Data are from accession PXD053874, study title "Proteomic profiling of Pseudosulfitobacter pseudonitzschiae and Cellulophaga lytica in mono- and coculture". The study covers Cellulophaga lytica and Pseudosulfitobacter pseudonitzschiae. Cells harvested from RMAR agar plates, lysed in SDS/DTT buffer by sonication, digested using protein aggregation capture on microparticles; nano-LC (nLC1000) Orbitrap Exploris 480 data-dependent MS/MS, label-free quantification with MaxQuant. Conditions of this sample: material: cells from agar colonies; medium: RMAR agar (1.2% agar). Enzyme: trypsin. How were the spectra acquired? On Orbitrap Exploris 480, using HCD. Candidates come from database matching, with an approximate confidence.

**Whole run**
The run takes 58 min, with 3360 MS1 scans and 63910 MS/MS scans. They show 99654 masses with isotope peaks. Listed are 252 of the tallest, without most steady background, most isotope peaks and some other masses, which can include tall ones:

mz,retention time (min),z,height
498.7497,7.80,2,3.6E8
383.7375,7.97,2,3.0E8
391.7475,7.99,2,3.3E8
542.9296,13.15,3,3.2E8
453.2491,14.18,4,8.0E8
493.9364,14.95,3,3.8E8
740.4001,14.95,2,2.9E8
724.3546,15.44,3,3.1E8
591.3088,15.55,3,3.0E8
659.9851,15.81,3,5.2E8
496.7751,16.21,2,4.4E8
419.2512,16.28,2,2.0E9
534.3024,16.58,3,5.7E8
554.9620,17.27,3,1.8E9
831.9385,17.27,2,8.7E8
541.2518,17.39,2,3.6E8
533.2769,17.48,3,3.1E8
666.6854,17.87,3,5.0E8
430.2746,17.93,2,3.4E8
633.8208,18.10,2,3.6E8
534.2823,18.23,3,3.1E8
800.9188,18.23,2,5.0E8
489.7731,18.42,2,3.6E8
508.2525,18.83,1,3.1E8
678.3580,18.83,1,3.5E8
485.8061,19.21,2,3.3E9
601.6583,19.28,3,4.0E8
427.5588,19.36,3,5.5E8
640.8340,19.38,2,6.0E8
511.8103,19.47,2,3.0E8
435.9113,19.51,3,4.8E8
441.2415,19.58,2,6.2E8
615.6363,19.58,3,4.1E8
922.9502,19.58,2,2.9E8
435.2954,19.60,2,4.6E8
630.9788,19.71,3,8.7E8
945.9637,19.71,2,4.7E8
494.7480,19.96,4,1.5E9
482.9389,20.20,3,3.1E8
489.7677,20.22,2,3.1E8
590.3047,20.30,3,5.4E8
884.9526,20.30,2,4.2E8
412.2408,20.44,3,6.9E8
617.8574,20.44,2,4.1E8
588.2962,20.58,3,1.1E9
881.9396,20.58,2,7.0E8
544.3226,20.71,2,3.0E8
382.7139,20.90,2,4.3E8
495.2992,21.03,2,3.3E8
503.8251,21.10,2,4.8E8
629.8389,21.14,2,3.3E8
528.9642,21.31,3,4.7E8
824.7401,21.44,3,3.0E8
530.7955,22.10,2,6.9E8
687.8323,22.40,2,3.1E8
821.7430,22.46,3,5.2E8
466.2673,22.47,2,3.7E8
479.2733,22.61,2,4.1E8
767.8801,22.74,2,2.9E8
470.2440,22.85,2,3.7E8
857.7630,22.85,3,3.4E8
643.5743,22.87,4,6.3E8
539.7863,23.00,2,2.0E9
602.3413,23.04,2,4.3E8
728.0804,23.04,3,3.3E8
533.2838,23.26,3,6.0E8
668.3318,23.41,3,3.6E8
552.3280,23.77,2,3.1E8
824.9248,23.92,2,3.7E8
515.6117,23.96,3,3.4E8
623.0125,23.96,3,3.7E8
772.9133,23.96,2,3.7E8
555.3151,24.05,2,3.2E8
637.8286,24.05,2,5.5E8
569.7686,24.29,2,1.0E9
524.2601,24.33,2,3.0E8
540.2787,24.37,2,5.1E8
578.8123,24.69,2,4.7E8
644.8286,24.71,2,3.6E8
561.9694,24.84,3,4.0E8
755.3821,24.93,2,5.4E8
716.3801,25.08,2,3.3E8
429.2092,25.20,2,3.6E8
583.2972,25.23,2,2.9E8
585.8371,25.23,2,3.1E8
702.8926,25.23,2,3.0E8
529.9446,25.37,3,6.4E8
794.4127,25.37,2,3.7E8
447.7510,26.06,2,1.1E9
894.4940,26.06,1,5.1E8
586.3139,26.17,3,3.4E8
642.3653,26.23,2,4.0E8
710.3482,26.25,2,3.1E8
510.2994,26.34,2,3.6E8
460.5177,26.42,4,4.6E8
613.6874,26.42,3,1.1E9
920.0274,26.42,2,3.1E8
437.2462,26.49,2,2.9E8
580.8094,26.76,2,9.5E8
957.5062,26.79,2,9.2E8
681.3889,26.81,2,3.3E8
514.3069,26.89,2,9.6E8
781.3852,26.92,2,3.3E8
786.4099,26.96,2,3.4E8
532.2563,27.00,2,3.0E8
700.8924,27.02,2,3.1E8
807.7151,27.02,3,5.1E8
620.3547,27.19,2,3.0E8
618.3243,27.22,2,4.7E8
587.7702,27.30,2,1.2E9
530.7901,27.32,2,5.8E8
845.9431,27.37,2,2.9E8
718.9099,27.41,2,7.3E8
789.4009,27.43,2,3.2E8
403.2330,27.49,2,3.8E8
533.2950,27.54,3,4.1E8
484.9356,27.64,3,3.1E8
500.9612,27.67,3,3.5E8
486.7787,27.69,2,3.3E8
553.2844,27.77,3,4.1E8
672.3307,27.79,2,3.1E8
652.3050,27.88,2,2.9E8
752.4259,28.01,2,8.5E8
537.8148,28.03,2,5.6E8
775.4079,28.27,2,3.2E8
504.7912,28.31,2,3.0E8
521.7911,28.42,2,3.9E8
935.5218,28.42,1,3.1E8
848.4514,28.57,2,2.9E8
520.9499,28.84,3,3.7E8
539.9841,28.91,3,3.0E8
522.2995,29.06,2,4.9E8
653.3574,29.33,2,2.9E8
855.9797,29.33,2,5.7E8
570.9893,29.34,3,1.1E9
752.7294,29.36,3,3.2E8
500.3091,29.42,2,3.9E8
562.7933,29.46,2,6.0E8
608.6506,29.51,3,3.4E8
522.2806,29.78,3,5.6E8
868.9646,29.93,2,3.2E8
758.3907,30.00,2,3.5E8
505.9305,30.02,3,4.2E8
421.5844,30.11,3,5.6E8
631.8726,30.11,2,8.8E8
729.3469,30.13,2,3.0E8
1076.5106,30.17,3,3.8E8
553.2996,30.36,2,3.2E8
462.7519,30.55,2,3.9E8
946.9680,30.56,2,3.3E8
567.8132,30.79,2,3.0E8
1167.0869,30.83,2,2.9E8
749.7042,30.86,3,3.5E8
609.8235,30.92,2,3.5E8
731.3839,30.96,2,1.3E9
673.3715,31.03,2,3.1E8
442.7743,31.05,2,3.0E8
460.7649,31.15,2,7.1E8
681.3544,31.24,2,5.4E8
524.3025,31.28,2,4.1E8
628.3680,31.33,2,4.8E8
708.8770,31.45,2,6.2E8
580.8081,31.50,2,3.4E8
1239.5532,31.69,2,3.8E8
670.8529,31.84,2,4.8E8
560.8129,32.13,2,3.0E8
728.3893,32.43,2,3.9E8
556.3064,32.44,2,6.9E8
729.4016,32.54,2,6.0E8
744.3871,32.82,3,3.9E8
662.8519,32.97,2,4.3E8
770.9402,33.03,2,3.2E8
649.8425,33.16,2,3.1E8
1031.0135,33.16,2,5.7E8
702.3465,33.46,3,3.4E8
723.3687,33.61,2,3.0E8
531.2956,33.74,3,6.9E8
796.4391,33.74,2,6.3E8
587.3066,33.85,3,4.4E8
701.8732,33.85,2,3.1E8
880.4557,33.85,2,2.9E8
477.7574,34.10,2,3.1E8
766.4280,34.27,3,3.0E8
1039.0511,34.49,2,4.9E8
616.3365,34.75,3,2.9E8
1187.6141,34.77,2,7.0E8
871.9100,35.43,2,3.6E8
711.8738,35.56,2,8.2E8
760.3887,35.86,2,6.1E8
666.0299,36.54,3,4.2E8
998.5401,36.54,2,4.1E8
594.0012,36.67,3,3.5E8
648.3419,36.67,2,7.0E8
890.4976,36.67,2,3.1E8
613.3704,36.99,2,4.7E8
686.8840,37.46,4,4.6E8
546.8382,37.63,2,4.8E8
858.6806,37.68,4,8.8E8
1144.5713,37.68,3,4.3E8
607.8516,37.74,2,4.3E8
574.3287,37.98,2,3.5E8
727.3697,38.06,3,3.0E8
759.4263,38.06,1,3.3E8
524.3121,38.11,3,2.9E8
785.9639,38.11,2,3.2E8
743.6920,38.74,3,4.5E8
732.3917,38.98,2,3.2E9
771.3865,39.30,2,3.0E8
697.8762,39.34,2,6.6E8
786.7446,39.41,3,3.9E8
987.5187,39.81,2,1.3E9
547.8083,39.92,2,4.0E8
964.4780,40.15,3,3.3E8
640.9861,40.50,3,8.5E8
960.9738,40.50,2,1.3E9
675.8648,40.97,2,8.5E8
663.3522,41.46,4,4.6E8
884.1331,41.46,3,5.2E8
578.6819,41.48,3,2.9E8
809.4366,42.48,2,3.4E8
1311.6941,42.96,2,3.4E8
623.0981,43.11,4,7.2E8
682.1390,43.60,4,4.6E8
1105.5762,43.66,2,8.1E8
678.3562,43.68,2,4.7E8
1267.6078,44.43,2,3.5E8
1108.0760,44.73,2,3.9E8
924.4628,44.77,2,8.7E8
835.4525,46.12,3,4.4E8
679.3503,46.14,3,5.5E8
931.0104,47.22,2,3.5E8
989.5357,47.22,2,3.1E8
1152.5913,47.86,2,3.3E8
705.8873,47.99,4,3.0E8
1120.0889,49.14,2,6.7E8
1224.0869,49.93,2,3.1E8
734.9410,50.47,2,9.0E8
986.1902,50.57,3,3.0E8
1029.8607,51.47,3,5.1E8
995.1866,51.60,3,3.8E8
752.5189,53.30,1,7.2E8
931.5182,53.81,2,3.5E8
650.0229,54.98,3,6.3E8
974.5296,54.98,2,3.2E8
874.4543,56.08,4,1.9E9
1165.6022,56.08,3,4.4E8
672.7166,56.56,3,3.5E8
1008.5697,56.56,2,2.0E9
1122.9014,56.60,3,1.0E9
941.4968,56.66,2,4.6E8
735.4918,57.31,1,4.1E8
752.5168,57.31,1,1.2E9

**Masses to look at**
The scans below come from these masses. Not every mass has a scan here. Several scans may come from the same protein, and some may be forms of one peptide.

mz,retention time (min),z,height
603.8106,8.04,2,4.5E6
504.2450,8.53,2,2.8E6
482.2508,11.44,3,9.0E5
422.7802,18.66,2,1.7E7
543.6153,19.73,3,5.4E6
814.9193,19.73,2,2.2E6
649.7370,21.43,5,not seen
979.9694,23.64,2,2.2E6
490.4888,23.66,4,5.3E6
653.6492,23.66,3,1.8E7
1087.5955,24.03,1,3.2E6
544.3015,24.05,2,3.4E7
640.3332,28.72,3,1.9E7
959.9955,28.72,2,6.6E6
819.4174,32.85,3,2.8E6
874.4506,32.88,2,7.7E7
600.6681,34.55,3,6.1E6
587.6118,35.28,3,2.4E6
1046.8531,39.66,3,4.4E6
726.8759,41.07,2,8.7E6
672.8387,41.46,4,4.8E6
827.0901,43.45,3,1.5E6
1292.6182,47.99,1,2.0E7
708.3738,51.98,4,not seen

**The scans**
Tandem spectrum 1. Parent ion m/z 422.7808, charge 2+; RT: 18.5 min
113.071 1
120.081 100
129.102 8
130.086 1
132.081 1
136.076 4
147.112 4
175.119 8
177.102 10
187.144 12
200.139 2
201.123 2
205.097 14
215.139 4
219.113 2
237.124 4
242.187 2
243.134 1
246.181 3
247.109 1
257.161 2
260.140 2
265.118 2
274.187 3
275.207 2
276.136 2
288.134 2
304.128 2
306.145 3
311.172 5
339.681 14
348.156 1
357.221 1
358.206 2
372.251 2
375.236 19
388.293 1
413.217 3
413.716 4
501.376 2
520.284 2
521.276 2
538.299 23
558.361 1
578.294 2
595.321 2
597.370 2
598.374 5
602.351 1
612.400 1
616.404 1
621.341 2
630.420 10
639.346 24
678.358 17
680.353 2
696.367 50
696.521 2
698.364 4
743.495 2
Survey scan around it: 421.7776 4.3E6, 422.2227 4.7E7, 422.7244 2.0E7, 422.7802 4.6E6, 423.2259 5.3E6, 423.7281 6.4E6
Identified fragments:
y1 +K: 147.112
y2 +K: 275.207
y3 +L: 388.293
y4 +L: 501.376
y5 +E: 630.420
y6 +L: 743.495
y6^2: 372.251
b2 +TL: 215.139
y1-18: 129.102
y1-17: 130.086
y5-18: 612.400
a2: 187.144
ID: TLELLKK
Chance of being right: 90%
Likely co-fragmented peptide: FGTYTVR, 2+, precursor 422.22. Ions: y1 175.119, b2 205.097, y2 274.187, b3 306.145, y3 375.236, y4 538.299, y5 639.346, y6 696.367

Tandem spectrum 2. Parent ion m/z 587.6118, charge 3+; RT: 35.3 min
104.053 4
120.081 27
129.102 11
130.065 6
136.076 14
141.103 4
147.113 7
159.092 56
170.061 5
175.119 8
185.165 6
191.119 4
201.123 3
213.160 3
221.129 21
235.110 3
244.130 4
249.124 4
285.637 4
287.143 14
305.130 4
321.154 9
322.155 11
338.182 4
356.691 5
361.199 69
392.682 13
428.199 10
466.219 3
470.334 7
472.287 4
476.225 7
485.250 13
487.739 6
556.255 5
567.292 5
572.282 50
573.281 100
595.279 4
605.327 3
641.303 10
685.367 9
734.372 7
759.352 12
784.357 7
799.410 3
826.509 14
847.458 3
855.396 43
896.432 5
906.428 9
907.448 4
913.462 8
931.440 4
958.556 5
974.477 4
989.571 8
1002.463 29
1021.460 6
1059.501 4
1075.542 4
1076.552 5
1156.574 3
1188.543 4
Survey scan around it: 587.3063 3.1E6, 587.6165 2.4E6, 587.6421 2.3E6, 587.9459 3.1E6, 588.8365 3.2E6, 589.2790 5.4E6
Identified fragments:
y1 +R: 175.119
y2 +W: 361.199
y3 +D: 476.225
y4 +P: 573.281
y4^2: 287.143
b9: 931.440
b9^2: 466.219
b12 +DAA: 1188.543
y4-17: 556.255
a2: 201.123
immonium W: 159.092
ID: DISDAVKDSDAAPDWR
Chance of being right: 45%

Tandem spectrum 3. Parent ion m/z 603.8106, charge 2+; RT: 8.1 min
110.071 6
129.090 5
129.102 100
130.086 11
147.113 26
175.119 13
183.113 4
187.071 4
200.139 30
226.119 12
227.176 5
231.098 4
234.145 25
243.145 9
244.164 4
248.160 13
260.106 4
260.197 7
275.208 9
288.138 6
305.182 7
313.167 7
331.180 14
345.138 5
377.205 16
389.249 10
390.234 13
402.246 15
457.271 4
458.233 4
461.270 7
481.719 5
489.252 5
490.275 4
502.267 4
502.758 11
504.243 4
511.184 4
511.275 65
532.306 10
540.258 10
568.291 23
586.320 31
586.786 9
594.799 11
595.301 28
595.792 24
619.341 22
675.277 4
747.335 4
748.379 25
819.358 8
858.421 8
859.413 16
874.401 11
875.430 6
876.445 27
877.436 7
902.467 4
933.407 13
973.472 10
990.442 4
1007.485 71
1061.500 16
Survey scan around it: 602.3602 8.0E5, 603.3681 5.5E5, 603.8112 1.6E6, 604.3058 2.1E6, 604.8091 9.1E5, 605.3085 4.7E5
Identified fragments:
y1 +K: 147.113
y2 +S: 234.145
y4 +GV: 390.234
y5 +A: 461.270
y6 +A: 532.306
y7 +S: 619.341
y8 +E: 748.379
y9 +Q: 876.445
y10 +M: 1007.485
y10^2: 504.243
y11^2 +K: 568.291
b2 +AK: 200.139
b3 +M: 331.180
b9: 874.401
b10 +V: 973.472
y1-18: 129.102
y1-17: 130.086
y9-18: 858.421
y9-17: 859.413
y10-17: 990.442
b2-17: 183.113
b3-18: 313.167
precursor-18^2: 594.799
precursor-17^2: 595.301
int MQ: 260.106
int QES: 345.138
ID: AKMQESAAGVSK
Chance of being right: 99%

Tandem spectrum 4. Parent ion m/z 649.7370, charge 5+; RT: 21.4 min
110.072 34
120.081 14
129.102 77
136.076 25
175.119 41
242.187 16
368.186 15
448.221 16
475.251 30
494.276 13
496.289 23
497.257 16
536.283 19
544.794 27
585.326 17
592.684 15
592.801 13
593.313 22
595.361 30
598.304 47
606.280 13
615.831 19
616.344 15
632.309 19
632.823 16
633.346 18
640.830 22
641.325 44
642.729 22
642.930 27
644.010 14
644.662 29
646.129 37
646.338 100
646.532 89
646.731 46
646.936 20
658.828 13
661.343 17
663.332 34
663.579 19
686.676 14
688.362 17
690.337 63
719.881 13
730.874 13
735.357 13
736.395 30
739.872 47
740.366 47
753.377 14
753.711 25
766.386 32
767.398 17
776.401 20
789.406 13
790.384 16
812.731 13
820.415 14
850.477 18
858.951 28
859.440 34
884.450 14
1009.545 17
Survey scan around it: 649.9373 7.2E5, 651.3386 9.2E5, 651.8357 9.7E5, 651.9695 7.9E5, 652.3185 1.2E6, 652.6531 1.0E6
Identified fragments:
y1 +R: 175.119
y4 +AHN: 497.257
y5 +T: 598.304
y6 +H: 735.357
y6^2: 368.186
y8^2 +IT: 475.251
y11^2 +SID: 632.823
y12^2 +D: 690.337
y13^2 +V: 739.872
y14^3 +K: 536.283
y18^3: 686.676
y20^3 +TV: 753.377
b4: 496.289
b5 +V: 595.361
b8 +PGT: 850.477
b9^2 +H: 494.276
b10^2 +T: 544.794
b14^2: 776.401
y13-18^2: 730.874
b11-18^2: 585.326
b14-18^2: 767.398
precursor-18^5: 646.129
precursor-17^5: 646.338
immonium H: 110.072
immonium Y: 136.076
y20^3 iso1: 753.711
ID: RIPEVPGTHTVSYNSKVDSIDITHTAHNR
Chance of being right: 99%

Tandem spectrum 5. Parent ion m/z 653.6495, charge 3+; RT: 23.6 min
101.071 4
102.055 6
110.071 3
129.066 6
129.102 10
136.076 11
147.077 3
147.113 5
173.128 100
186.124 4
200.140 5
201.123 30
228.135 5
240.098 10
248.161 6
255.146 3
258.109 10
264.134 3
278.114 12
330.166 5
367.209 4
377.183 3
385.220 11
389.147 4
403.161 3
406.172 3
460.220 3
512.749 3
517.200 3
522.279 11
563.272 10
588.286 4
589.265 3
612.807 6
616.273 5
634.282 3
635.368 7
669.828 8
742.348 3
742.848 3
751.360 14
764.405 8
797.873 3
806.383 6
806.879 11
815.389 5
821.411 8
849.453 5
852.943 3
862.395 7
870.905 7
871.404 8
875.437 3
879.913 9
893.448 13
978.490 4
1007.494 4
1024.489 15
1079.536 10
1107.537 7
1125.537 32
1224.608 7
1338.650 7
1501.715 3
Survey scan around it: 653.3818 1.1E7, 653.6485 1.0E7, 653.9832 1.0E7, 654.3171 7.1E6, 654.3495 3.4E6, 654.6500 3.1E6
Identified fragments:
y1 +K: 147.113
y2 +T: 248.161
y3 +H: 385.220
y4 +H: 522.279
y5 +I: 635.368
y6 +E: 764.405
y7 +E: 893.448
y8 +M: 1024.489
y8^2: 512.749
y9 +T: 1125.537
y9^2: 563.272
y10 +V: 1224.608
y10^2: 612.807
y11 +N: 1338.650
y11^2: 669.828
y12 +Y: 1501.715
y12^2: 751.360
y13^2 +Q: 815.389
y14^2 +E: 879.913
b2 +SL: 201.123
b3 +E: 330.166
y1-18: 129.102
y3-18: 367.209
y7-18: 875.437
y12-18^2: 742.348
y12-17^2: 742.848
y13-18^2: 806.383
y13-17^2: 806.879
y14-18^2: 870.905
y14-17^2: 871.404
a2: 173.128
int EQ-18: 240.098
int EQ: 258.109
int YN: 278.114
int YNV: 377.183
int QYN: 406.172
immonium Q: 101.071
immonium E: 102.055
immonium H: 110.071
immonium Y: 136.076
ID: SLEQYNVTMEEIHHTK
Chance of being right: 99%

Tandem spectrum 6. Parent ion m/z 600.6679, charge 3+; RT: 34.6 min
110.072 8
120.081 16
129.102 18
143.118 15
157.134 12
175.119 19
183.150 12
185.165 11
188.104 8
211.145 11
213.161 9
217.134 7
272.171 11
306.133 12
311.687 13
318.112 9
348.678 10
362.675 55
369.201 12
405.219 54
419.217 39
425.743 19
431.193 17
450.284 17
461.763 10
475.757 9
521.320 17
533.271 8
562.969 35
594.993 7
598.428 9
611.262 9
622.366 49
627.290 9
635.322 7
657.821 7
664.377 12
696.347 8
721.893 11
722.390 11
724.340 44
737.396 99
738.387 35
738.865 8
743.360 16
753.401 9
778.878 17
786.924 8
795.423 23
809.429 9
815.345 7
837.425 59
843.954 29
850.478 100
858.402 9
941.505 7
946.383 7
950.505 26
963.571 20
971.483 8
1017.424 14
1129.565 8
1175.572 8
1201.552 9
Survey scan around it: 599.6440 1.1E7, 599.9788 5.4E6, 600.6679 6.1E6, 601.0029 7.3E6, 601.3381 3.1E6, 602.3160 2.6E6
Identified fragments:
y1 +R: 175.119
y3 +FK: 450.284
y4 +A: 521.320
y5 +T: 622.366
y5^2: 311.687
y6 +D: 737.396
y6^2: 369.201
y7 +I: 850.478
y7^2: 425.743
y8 +I: 963.571
y11^2 +HNL: 664.377
y12^2 +D: 721.893
y13^2 +F: 795.423
y14^2 +P: 843.954
y14^3: 562.969
b2 +LP: 211.145
b6: 724.340
b6^2: 362.675
b7 +L: 837.425
b7^2: 419.217
b8 +I: 950.505
b8^2: 475.757
y3-17^2: 217.134
a2: 183.150
a6: 696.347
a7: 809.429
precursor-17^3: 594.993
int PFDHN: 611.262
immonium H: 110.072
immonium F: 120.081
y12^2 iso1: 722.390
ID: LPFDHNLIIDTAFKR
Chance of being right: 99%

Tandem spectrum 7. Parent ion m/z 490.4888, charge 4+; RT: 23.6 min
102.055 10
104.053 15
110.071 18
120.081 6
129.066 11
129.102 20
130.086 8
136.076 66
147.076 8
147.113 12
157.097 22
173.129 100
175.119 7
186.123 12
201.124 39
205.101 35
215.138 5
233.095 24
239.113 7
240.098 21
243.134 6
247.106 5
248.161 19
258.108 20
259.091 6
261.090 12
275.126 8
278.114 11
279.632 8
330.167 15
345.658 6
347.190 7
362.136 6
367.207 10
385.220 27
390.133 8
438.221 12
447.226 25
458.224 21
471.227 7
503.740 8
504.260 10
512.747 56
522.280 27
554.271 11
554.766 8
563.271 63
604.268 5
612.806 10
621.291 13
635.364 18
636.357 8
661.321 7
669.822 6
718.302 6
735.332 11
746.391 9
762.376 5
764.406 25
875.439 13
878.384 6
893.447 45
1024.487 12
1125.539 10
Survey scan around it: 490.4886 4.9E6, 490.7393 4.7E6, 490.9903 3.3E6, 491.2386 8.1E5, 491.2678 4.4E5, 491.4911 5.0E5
Same neutral mass as scan 5, in a different charge state and at about the same time. Recurring here: scan 5's y6, y7, y8, y8^2, y9, y9^2, y10^2 and y11^2.
Identified fragments:
y1 +K: 147.113
y2 +T: 248.161
y3 +H: 385.220
y4 +H: 522.280
y5 +I: 635.364
y6 +E: 764.406
y7 +E: 893.447
y7^2: 447.226
y8 +M: 1024.487
y8^2: 512.747
y9 +T: 1125.539
y9^2: 563.271
y10^2 +V: 612.806
y11^2 +N: 669.822
b2 +SL: 201.124
b3 +E: 330.167
b4 +Q: 458.224
b5 +Y: 621.291
b6 +N: 735.332
y1-18: 129.102
y1-17: 130.086
y3-18: 367.207
y6-18: 746.391
y7-18: 875.439
y7-18^2: 438.221
y8-18^2: 503.740
y9-18^2: 554.271
y11-17^2: 661.321
b5-17: 604.268
b6-17: 718.302
a2: 173.129
int TM-28: 205.101
int LE-28: 215.138
int TM: 233.095
int HT: 239.113
int EQ-18: 240.098
int LE: 243.134
int EQ: 258.108
int EE: 259.091
int ME: 261.090
int HH: 275.126
int YN: 278.114
int TME: 362.136
int MEE: 390.133
immonium E: 102.055
immonium M: 104.053
immonium H: 110.071
immonium Y: 136.076
ID: SLEQYNVTMEEIHHTK
Chance of being right: 99%

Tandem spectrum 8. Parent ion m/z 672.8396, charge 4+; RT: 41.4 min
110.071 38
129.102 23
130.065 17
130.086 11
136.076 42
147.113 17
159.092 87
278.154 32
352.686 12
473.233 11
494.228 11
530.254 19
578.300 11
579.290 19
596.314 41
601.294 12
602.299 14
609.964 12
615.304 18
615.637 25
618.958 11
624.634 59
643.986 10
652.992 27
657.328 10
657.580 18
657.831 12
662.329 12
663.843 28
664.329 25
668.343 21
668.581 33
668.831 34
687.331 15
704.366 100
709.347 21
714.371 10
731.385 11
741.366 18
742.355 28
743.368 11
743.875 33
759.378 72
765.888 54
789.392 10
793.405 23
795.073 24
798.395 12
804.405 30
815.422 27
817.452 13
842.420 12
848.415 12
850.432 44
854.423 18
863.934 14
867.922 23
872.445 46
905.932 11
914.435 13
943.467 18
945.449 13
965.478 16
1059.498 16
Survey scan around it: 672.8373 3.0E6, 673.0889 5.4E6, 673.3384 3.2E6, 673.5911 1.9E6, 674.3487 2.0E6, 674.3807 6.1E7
Identified fragments: no ion series assigned
ID: unidentified

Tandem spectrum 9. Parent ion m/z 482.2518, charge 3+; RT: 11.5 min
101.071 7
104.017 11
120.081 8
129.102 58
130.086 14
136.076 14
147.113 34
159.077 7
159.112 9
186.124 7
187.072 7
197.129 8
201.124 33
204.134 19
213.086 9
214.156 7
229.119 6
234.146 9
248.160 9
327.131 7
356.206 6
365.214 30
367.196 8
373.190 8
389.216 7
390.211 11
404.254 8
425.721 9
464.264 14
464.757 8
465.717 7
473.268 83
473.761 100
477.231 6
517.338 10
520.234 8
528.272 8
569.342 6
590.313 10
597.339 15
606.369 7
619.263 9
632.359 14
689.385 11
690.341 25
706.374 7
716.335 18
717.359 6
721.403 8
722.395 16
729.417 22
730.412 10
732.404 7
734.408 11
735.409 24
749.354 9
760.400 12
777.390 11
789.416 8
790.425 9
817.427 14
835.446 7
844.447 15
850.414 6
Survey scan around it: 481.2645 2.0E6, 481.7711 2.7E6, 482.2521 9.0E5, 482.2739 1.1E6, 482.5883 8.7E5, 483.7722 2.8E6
Identified fragments:
y1 +K: 147.113
y3 +KE: 404.254
y4 +I: 517.338
y5 +D: 632.359
y6 +P: 729.417
y6^2: 365.214
y7 +D: 844.447
y9^2 +PN: 528.272
b3 +KFN: 390.211
b6 +PND: 716.335
y1-18: 129.102
y1-17: 130.086
y6-18^2: 356.206
b3-17: 373.190
int PND: 327.131
immonium F: 120.081
ID: KFNPNDPDIKEK
Chance of being right: 99%

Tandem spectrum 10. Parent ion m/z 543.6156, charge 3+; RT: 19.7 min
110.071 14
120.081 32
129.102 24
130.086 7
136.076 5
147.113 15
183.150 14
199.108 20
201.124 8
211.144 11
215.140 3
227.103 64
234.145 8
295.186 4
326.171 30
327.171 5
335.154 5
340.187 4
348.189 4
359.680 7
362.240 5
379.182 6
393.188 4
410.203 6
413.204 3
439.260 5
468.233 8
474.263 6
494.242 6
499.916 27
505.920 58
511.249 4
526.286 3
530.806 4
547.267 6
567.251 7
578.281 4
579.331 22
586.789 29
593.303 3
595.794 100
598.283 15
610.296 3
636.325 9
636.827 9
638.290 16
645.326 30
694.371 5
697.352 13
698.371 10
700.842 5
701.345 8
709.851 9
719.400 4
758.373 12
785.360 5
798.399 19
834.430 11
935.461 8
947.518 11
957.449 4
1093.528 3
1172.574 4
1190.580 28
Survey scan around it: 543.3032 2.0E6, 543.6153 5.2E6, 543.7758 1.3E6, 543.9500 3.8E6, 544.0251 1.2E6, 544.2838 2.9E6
Identified fragments:
y1 +K: 147.113
y2 +S: 234.145
y3 +N: 348.189
y4 +Y: 511.249
y5 +S: 598.283
y6 +V: 697.352
y7 +T: 798.399
y8 +H: 935.461
y8^2: 468.233
y10 +GT: 1093.528
y10^2: 547.267
y11 +P: 1190.580
y11^2: 595.794
y12^2 +V: 645.326
y13^2 +E: 709.851
y14^2 +P: 758.373
y14^3: 505.920
b2 +IP: 211.144
b3 +E: 340.187
b7: 694.371
y1-18: 129.102
y1-17: 130.086
y11-18: 1172.574
y11-18^2: 586.789
y12-18^2: 636.325
y13-18^2: 700.842
a2: 183.150
int PE-28: 199.108
int TV: 201.124
int PE: 227.103
int PEV: 326.171
int PGTH: 393.188
int PGTHTV: 593.303
immonium H: 110.071
immonium Y: 136.076
y12-18^2 iso1: 636.827
y13-18^2 iso1: 701.345
ID: IPEVPGTHTVSYNSK
Chance of being right: 99%
Likely co-fragmented peptide: ASGHVDAFNDPLIDNKDSKK, 4+, precursor 543.52. Ions: y3 362.240, b6 567.251, b7 638.290, y6 719.400, b8 785.360, y7 834.430, y8 947.518

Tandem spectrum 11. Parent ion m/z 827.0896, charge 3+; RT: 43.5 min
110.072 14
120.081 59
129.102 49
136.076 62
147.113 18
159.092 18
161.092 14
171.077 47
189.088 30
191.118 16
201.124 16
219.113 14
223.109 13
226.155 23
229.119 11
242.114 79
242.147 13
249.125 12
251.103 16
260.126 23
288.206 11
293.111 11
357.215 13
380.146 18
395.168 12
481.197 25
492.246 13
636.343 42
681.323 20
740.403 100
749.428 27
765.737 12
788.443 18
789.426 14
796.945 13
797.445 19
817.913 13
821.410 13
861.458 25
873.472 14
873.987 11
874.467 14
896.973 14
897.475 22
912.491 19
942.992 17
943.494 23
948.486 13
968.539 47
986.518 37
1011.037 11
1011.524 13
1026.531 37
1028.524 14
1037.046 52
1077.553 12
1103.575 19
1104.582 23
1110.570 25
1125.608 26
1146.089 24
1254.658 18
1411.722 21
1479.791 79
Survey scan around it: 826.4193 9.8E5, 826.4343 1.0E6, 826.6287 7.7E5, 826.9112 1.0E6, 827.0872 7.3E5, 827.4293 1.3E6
Identified fragments:
y5: 636.343
y6 +I: 749.428
y7 +Y: 912.491
y8 +N: 1026.531
y9 +V: 1125.608
y10 +E: 1254.658
y12 +PK: 1479.791
y12^2: 740.403
y13^2 +I: 796.945
y14^2 +E: 861.458
y15^2 +Y: 942.992
y16^2 +S: 986.518
y17^2 +T: 1037.046
y18^2 +F: 1110.570
y19^2 +A: 1146.089
b2 +ST: 189.088
b3 +A: 260.126
y13-17^2: 788.443
y17-17^2: 1028.524
b2-18: 171.077
b3-18: 242.114
a2: 161.092
precursor-17^3: 821.410
int AF-28: 191.118
int EV-28: 201.124
int AF: 219.113
int SY-28: 223.109
int PK: 226.155
int EV: 229.119
int FT: 249.125
int SY: 251.103
int YE: 293.111
int KEV: 357.215
int SYE: 380.146
int NYIT: 492.246
immonium F: 120.081
immonium Y: 136.076
y13^2 iso1: 797.445
y15^2 iso1: 943.494
ID: STAFTSYEIPKEVNYITNFVR
Chance of being right: 99%

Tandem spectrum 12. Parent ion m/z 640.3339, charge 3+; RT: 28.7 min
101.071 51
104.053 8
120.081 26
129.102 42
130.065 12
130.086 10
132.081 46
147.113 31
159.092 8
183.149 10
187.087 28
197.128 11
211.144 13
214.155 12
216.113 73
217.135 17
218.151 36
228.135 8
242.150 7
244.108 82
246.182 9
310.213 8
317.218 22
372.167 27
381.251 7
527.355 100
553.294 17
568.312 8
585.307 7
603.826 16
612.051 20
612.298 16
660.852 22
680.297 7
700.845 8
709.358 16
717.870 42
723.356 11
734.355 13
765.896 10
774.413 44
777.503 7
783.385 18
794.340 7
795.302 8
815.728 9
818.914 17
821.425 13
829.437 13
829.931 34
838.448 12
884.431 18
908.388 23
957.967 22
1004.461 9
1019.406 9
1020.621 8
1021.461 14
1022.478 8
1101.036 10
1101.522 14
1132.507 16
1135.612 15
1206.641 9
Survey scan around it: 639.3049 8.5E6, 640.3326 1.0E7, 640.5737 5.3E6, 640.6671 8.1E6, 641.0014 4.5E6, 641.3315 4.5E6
Identified fragments:
y1 +K: 147.113
y2 +A: 218.151
y3 +V: 317.218
y5 +PI: 527.355
y7 +HI: 777.503
y10 +DEN: 1135.612
y10^2: 568.312
y11 +A: 1206.641
y11^2: 603.826
y12^2 +N: 660.852
y13^2 +N: 717.870
y14^2 +L: 774.413
y15^2 +Q: 838.448
b2 +GW: 244.108
b3 +Q: 372.167
y1-18: 129.102
y1-17: 130.086
y13-17^2: 709.358
y14-17^2: 765.896
y15-18^2: 829.437
y15-17^2: 829.931
a2: 216.113
int IP-28: 183.149
int IP: 211.144
int QL-28: 214.155
int LN: 228.135
int QL: 242.150
int PIV: 310.213
int PIVA: 381.251
immonium Q: 101.071
immonium W: 159.092
ID: GWQLNNADENHIPIVAK
Chance of being right: 99%

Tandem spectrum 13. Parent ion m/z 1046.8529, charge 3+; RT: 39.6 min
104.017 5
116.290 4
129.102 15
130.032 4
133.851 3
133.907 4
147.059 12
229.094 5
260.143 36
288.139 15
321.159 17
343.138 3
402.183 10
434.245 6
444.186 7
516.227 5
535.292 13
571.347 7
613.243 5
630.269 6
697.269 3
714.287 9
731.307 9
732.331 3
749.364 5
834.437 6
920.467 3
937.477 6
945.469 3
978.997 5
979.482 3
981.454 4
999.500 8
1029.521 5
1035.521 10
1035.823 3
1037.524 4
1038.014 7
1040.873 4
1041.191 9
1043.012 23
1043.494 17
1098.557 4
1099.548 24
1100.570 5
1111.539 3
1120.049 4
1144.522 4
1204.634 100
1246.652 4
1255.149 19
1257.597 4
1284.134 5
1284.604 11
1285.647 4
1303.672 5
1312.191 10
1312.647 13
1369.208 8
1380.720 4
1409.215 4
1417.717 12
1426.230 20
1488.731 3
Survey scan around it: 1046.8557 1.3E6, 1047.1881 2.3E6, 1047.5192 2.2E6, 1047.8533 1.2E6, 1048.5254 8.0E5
Identified fragments:
y2 +C[+71.0371]K: 321.159
y3 +L: 434.245
y4 +T: 535.292
y7 +EAV: 834.437
y15^2: 920.467
y17^2 +GT: 999.500
y18^2 +S: 1043.012
y19^2 +I: 1099.548
y21^2 +PI: 1204.634
y22^2 +T: 1255.149
y24^2 +NN: 1369.208
y25^2 +N: 1426.230
b2 +C[+71.0371]I: 288.139
b3 +N: 402.183
b4 +N: 516.227
b5 +N: 630.269
b6 +T: 731.307
y1-18: 129.102
y22-17^2: 1246.652
y23-17^2: 1303.672
y25-17^2: 1417.717
b5-17: 613.243
b6-17: 714.287
b9-17: 1037.524
b20-17^2: 1144.522
a1: 147.059
a2: 260.143
precursor-17^3: 1041.191
int NN: 229.094
int NNN: 343.138
int NNNT: 444.186
ID: C[+71.0371]INNNTPIISGTTGWLNRYDEAVTLC[+71.0371]K
Chance of being right: 90%

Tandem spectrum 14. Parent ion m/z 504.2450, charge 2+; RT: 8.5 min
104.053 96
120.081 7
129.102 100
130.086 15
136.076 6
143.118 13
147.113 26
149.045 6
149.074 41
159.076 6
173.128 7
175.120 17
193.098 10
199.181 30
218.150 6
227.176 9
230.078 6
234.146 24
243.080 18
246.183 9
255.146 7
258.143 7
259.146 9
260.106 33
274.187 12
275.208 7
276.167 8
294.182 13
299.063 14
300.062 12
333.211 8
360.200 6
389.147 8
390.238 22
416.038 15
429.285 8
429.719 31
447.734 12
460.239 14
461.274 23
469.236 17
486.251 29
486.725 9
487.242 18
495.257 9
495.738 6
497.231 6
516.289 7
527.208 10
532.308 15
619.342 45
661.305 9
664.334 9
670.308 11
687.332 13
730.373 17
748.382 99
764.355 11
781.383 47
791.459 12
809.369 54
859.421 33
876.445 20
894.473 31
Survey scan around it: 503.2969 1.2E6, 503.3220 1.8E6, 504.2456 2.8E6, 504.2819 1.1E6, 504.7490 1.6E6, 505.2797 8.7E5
Against scan 3, the neutral mass is about 199.13 Da lighter. Shared peaks include that scan's y1, y2, y4, y5, y6, y7, y8 and y9.
Identified fragments:
y1 +K: 147.113
y2 +S: 234.146
y3 +V: 333.211
y4 +G: 390.238
y5 +A: 461.274
y6 +A: 532.308
y7 +S: 619.342
y8 +E: 748.382
y9 +Q: 876.445
b2 +MQ: 260.106
b3 +E: 389.147
y1-18: 129.102
y1-17: 130.086
y6-17^2: 258.143
y8-18: 730.373
y9-17: 859.421
y9-18^2: 429.719
b2-17: 243.080
precursor-17^2: 495.738
int SA: 159.076
immonium M: 104.053
ID: MQESAAGVSK
Chance of being right: 99%

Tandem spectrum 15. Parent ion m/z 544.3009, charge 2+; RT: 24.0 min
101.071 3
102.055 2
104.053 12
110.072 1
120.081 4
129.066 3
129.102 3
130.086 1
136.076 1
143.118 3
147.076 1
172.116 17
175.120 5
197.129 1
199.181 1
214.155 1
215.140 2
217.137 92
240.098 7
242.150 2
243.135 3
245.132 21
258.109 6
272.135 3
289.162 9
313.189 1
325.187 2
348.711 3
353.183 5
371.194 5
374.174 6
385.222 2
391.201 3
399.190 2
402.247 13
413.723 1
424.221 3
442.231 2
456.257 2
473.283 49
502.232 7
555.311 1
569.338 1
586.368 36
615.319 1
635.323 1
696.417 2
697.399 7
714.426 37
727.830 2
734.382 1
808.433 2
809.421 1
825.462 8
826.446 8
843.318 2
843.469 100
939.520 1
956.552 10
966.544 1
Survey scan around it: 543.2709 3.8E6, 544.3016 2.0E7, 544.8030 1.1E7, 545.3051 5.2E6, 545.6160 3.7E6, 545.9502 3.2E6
Identified fragments:
y1 +R: 175.120
y2 +N: 289.162
y3 +I: 402.247
y4 +A: 473.283
y5 +I: 586.368
y6 +Q: 714.426
y7 +E: 843.469
y8 +I: 956.552
b2 +MI: 245.132
b3 +E: 374.174
b4 +Q: 502.232
b5 +I: 615.319
y2-17: 272.135
y3-17: 385.222
y4-17: 456.257
y5-17: 569.338
y6-17: 697.399
y7-18: 825.462
y7-17: 826.446
y7-17^2: 413.723
y8-17: 939.520
a2: 217.137
int QI-28: 214.155
int IE-28: 215.140
int EQ-18: 240.098
int QI: 242.150
int IE: 243.135
int EQ: 258.109
int QIA: 313.189
int IEQ-18: 353.183
int IEQ: 371.194
int EQIA: 442.231
immonium Q: 101.071
immonium E: 102.055
immonium M: 104.053
ID: MIEQIAINR
Chance of being right: 99%

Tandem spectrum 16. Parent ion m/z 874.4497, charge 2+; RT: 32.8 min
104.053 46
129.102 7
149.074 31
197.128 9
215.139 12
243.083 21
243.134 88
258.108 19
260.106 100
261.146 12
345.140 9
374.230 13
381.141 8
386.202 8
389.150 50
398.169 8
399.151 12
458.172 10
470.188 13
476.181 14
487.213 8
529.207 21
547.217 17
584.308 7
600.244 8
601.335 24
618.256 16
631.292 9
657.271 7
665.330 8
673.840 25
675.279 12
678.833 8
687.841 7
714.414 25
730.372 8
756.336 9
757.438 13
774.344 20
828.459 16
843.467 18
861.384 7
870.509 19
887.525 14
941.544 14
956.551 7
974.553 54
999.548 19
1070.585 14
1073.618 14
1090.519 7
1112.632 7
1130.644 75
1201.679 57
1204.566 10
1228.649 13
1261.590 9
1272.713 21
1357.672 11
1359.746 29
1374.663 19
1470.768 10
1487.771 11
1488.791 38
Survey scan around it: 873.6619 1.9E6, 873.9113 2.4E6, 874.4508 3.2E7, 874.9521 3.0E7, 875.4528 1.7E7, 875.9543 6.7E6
Against scan 14, this peptide measures about 740.41 Da heavier. Recurring here: that scan's b2 and b3. Shifted by that mass: that scan's y1 to 887.525 (y8 here), y2 to 974.553 (y9 here), y3 to 1073.618 (y10 here), y4 to 1130.644 (y11 here), y5 to 1201.679 (y12 here).
Identified fragments:
y2 +EL: 261.146
y3 +L: 374.230
y8: 887.525
y9 +S: 974.553
y10 +V: 1073.618
y11 +G: 1130.644
y12 +A: 1201.679
y12^2: 601.335
y13 +A: 1272.713
y14 +S: 1359.746
y15 +E: 1488.791
b2 +MQ: 260.106
b3 +E: 389.150
b4 +S: 476.181
b5 +A: 547.217
b6 +A: 618.256
b7 +G: 675.279
b8 +V: 774.344
b9 +S: 861.384
b11 +KT: 1090.519
b12 +N: 1204.566
b13 +G: 1261.590
b13^2: 631.292
b14 +L: 1374.663
b14^2: 687.841
b15 +L: 1487.771
y2-18: 243.134
y9-18: 956.551
y11-18: 1112.632
y15-18: 1470.768
b2-17: 243.083
b4-18: 458.172
b5-18: 529.207
b6-18: 600.244
b7-18: 657.271
b8-18: 756.336
b14-18^2: 678.833
int QE: 258.108
int QES: 345.140
int TNGL: 386.202
immonium M: 104.053
ID: MQESAAGVSKTNGLLEL
Chance of being right: 99%

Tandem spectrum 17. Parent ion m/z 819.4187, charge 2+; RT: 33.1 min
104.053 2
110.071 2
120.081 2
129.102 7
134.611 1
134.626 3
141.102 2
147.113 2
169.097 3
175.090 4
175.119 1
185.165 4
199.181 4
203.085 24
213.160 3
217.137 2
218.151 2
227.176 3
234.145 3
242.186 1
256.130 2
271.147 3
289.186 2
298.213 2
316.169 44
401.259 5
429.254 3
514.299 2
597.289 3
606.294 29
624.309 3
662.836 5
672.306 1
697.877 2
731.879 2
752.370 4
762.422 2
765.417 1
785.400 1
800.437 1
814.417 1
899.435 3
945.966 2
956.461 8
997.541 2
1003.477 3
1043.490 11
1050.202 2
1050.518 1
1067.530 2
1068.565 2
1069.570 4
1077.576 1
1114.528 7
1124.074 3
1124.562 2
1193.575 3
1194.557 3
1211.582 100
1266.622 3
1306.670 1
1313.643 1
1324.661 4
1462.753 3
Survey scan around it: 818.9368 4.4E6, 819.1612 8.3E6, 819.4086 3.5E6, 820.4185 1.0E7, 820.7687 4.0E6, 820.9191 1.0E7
Identified fragments: no ion series assigned
ID: none found

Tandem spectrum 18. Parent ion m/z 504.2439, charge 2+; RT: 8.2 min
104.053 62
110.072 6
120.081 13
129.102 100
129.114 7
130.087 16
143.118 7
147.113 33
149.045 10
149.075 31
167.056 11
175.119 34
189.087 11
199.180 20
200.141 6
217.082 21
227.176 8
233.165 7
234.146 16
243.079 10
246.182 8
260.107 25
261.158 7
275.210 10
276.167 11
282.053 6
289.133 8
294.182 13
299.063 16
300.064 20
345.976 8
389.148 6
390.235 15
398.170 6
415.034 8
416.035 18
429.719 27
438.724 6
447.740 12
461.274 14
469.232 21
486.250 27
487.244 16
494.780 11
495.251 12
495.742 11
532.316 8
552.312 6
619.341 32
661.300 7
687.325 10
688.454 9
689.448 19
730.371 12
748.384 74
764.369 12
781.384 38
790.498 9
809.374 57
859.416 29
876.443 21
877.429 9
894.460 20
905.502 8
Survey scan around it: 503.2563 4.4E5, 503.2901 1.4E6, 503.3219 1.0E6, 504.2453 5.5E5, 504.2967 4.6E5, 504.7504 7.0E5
The same precursor as scan 14 and at about the same time. Recurring here: that scan's b3, y1, y2, y4, y5, y7, y8 and y9.
Identified fragments:
y1 +K: 147.113
y2 +S: 234.146
y4 +GV: 390.235
y5 +A: 461.274
y7 +SA: 619.341
y8 +E: 748.384
y9 +Q: 876.443
y9^2: 438.724
b2 +MQ: 260.107
b3 +E: 389.148
y1-18: 129.102
y1-17: 130.087
y8-18: 730.371
y9-17: 859.416
y9-18^2: 429.719
b2-17: 243.079
immonium M: 104.053
ID: MQESAAGVSK
Chance of being right: 99%

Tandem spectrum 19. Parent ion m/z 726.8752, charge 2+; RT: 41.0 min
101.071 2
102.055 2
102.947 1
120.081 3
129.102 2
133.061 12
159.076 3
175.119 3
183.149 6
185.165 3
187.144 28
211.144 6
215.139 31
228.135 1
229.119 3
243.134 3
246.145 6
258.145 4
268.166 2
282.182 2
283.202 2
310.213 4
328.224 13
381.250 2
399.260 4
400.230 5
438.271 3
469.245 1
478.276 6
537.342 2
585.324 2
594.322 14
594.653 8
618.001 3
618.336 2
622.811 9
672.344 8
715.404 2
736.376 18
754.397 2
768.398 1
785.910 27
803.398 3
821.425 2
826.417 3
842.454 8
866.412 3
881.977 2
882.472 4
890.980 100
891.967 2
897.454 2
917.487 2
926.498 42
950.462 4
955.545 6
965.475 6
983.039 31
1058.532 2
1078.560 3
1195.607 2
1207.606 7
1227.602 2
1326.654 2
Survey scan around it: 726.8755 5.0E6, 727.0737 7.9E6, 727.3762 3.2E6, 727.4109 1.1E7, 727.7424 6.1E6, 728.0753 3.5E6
Identified fragments:
y1 +N: 133.061
y2 +L: 246.145
y10: 1195.607
b2 +TG: 159.076
b3 +V: 258.145
b8: 866.412
b9 +V: 965.475
b10 +L: 1078.560
b11 +E: 1207.606
y2-18: 228.135
y2-17: 229.119
immonium E: 102.055
immonium F: 120.081
ID: TGVFSMKDVLELN
Chance of being right: 90%

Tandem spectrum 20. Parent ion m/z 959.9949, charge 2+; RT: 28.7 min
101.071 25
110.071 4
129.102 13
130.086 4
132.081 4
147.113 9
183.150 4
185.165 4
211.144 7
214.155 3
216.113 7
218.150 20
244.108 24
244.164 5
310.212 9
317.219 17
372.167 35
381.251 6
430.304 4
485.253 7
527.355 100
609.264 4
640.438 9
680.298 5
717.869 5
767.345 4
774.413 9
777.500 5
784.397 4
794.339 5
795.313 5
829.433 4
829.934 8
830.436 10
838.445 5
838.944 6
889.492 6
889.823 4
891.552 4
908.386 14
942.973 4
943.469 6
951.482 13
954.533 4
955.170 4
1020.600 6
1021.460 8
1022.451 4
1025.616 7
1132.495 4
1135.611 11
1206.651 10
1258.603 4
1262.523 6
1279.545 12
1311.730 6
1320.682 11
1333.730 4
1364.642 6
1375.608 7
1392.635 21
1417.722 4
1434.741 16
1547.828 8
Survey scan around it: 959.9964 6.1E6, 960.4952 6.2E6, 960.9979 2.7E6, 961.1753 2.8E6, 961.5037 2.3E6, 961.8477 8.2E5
Same neutral mass as scan 12, at another charge and at about the same time. The peaks in common include scan 12's y3, y5, y7, y10, y11, y13^2, y14^2 and y15^2.
Identified fragments:
y1 +K: 147.113
y2 +A: 218.150
y3 +V: 317.219
y4 +I: 430.304
y5 +P: 527.355
y6 +I: 640.438
y7 +H: 777.500
y8 +N: 891.552
y10 +DE: 1135.611
y11 +A: 1206.651
y12 +N: 1320.682
y13 +N: 1434.741
y13^2: 717.869
y14 +L: 1547.828
y14^2: 774.413
y15^2 +Q: 838.445
b2 +GW: 244.108
b3 +Q: 372.167
b4 +L: 485.253
b11: 1279.545
b12 +I: 1392.635
y1-18: 129.102
y1-17: 130.086
y13-17: 1417.722
y15-18^2: 829.433
y15-17^2: 829.934
b7-17: 767.345
b11-17: 1262.523
b12-17: 1375.608
a2: 216.113
a12: 1364.642
precursor-17^2: 951.482
int IP-28: 183.150
int IP: 211.144
int PIV: 310.212
int PIVA: 381.251
immonium Q: 101.071
immonium H: 110.071
y15-17^2 iso1: 830.436
y15^2 iso1: 838.944
ID: GWQLNNADENHIPIVAK
Chance of being right: 99%

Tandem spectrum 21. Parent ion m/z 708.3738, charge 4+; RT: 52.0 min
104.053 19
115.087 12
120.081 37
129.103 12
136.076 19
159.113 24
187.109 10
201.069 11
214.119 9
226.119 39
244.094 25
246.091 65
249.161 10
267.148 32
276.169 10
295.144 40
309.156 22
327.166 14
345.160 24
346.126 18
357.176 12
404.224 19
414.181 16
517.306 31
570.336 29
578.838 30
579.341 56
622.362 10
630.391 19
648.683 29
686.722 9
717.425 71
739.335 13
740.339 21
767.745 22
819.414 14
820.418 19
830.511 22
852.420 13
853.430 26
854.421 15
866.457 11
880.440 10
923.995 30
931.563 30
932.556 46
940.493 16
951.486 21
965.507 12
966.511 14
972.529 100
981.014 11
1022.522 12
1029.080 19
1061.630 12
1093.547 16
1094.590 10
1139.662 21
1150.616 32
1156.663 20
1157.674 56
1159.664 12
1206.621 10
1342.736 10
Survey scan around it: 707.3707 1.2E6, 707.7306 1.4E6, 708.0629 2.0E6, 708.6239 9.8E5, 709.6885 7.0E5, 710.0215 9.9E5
Identified fragments: no ion series assigned
ID: no reliable match
Several fragments fit a peptide of similar m/z: FFVSEEILPQTLSLLQTR, 3+, precursor 707.73. Ions: y2 276.169, b2 295.144, y3 404.224, y4 517.306, y5 630.391, y6 717.425, b6 739.335, y7 830.511, b7 852.420, y8 931.563, y10 1156.663

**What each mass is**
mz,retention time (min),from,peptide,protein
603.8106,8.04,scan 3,AKMQESAAGVSK,mdh
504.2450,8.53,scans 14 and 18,MQESAAGVSK,mdh
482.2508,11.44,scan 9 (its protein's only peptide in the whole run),KFNPNDPDIKEK,histidine kinase (F0RAA3) (rests on one peptide)
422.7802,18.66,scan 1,TLELLKK,AMP-dependent synthetase and ligase (F0RAF0)
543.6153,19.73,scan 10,IPEVPGTHTVSYNSK,dapB
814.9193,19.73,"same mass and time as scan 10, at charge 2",IPEVPGTHTVSYNSK,dapB
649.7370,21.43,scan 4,RIPEVPGTHTVSYNSKVDSIDITHTAHNR,dapB
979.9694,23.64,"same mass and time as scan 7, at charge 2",SLEQYNVTMEEIHHTK,dapB
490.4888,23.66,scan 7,SLEQYNVTMEEIHHTK,dapB
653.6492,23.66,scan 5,SLEQYNVTMEEIHHTK,dapB
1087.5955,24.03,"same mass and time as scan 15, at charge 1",MIEQIAINR,dapB
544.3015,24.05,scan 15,MIEQIAINR,dapB
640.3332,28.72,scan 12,GWQLNNADENHIPIVAK,dapB
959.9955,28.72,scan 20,GWQLNNADENHIPIVAK,dapB
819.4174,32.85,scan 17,unknown,-
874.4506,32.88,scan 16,MQESAAGVSKTNGLLEL,mdh
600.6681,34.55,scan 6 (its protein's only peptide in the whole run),LPFDHNLIIDTAFKR,NUDIX hydrolase (F0RAW6) (rests on one peptide)
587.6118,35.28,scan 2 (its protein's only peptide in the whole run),DISDAVKDSDAAPDWR (only a guess),"Uncharacterized protein (A0A9Q2P4V4), if the peptide is right (rests on one peptide)"
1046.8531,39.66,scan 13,C[+71.0371]INNNTPIISGTTGWLNRYDEAVTLC[+71.0371]K,dapB
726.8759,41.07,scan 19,TGVFSMKDVLELN,dapB
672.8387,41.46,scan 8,unknown,-
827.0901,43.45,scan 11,STAFTSYEIPKEVNYITNFVR,AMP-dependent synthetase and ligase (F0RAF0)
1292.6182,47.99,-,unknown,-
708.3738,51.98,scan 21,unknown,-

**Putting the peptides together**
- Scans 1 and 11: 2 peptides of AMP-dependent synthetase and ligase (Celly_2696, F0RAF0). These scans cover residues 314-334 and 345-351 of its 351 residues.
- Scans 3, 14, 16 and 18: 3 peptides of Malate dehydrogenase (mdh, F0RGC3). These scans cover residues 290-308 of its 308 residues.
- Scans 4, 5, 7, 10, 12, 13, 15, 19 and 20: 7 peptides of 4-hydroxy-tetrahydrodipicolinate reductase (dapB, F0RH47). These scans cover residues 14-22, 61-87, 119-134, 158-203 and 221-233 of its 233 residues.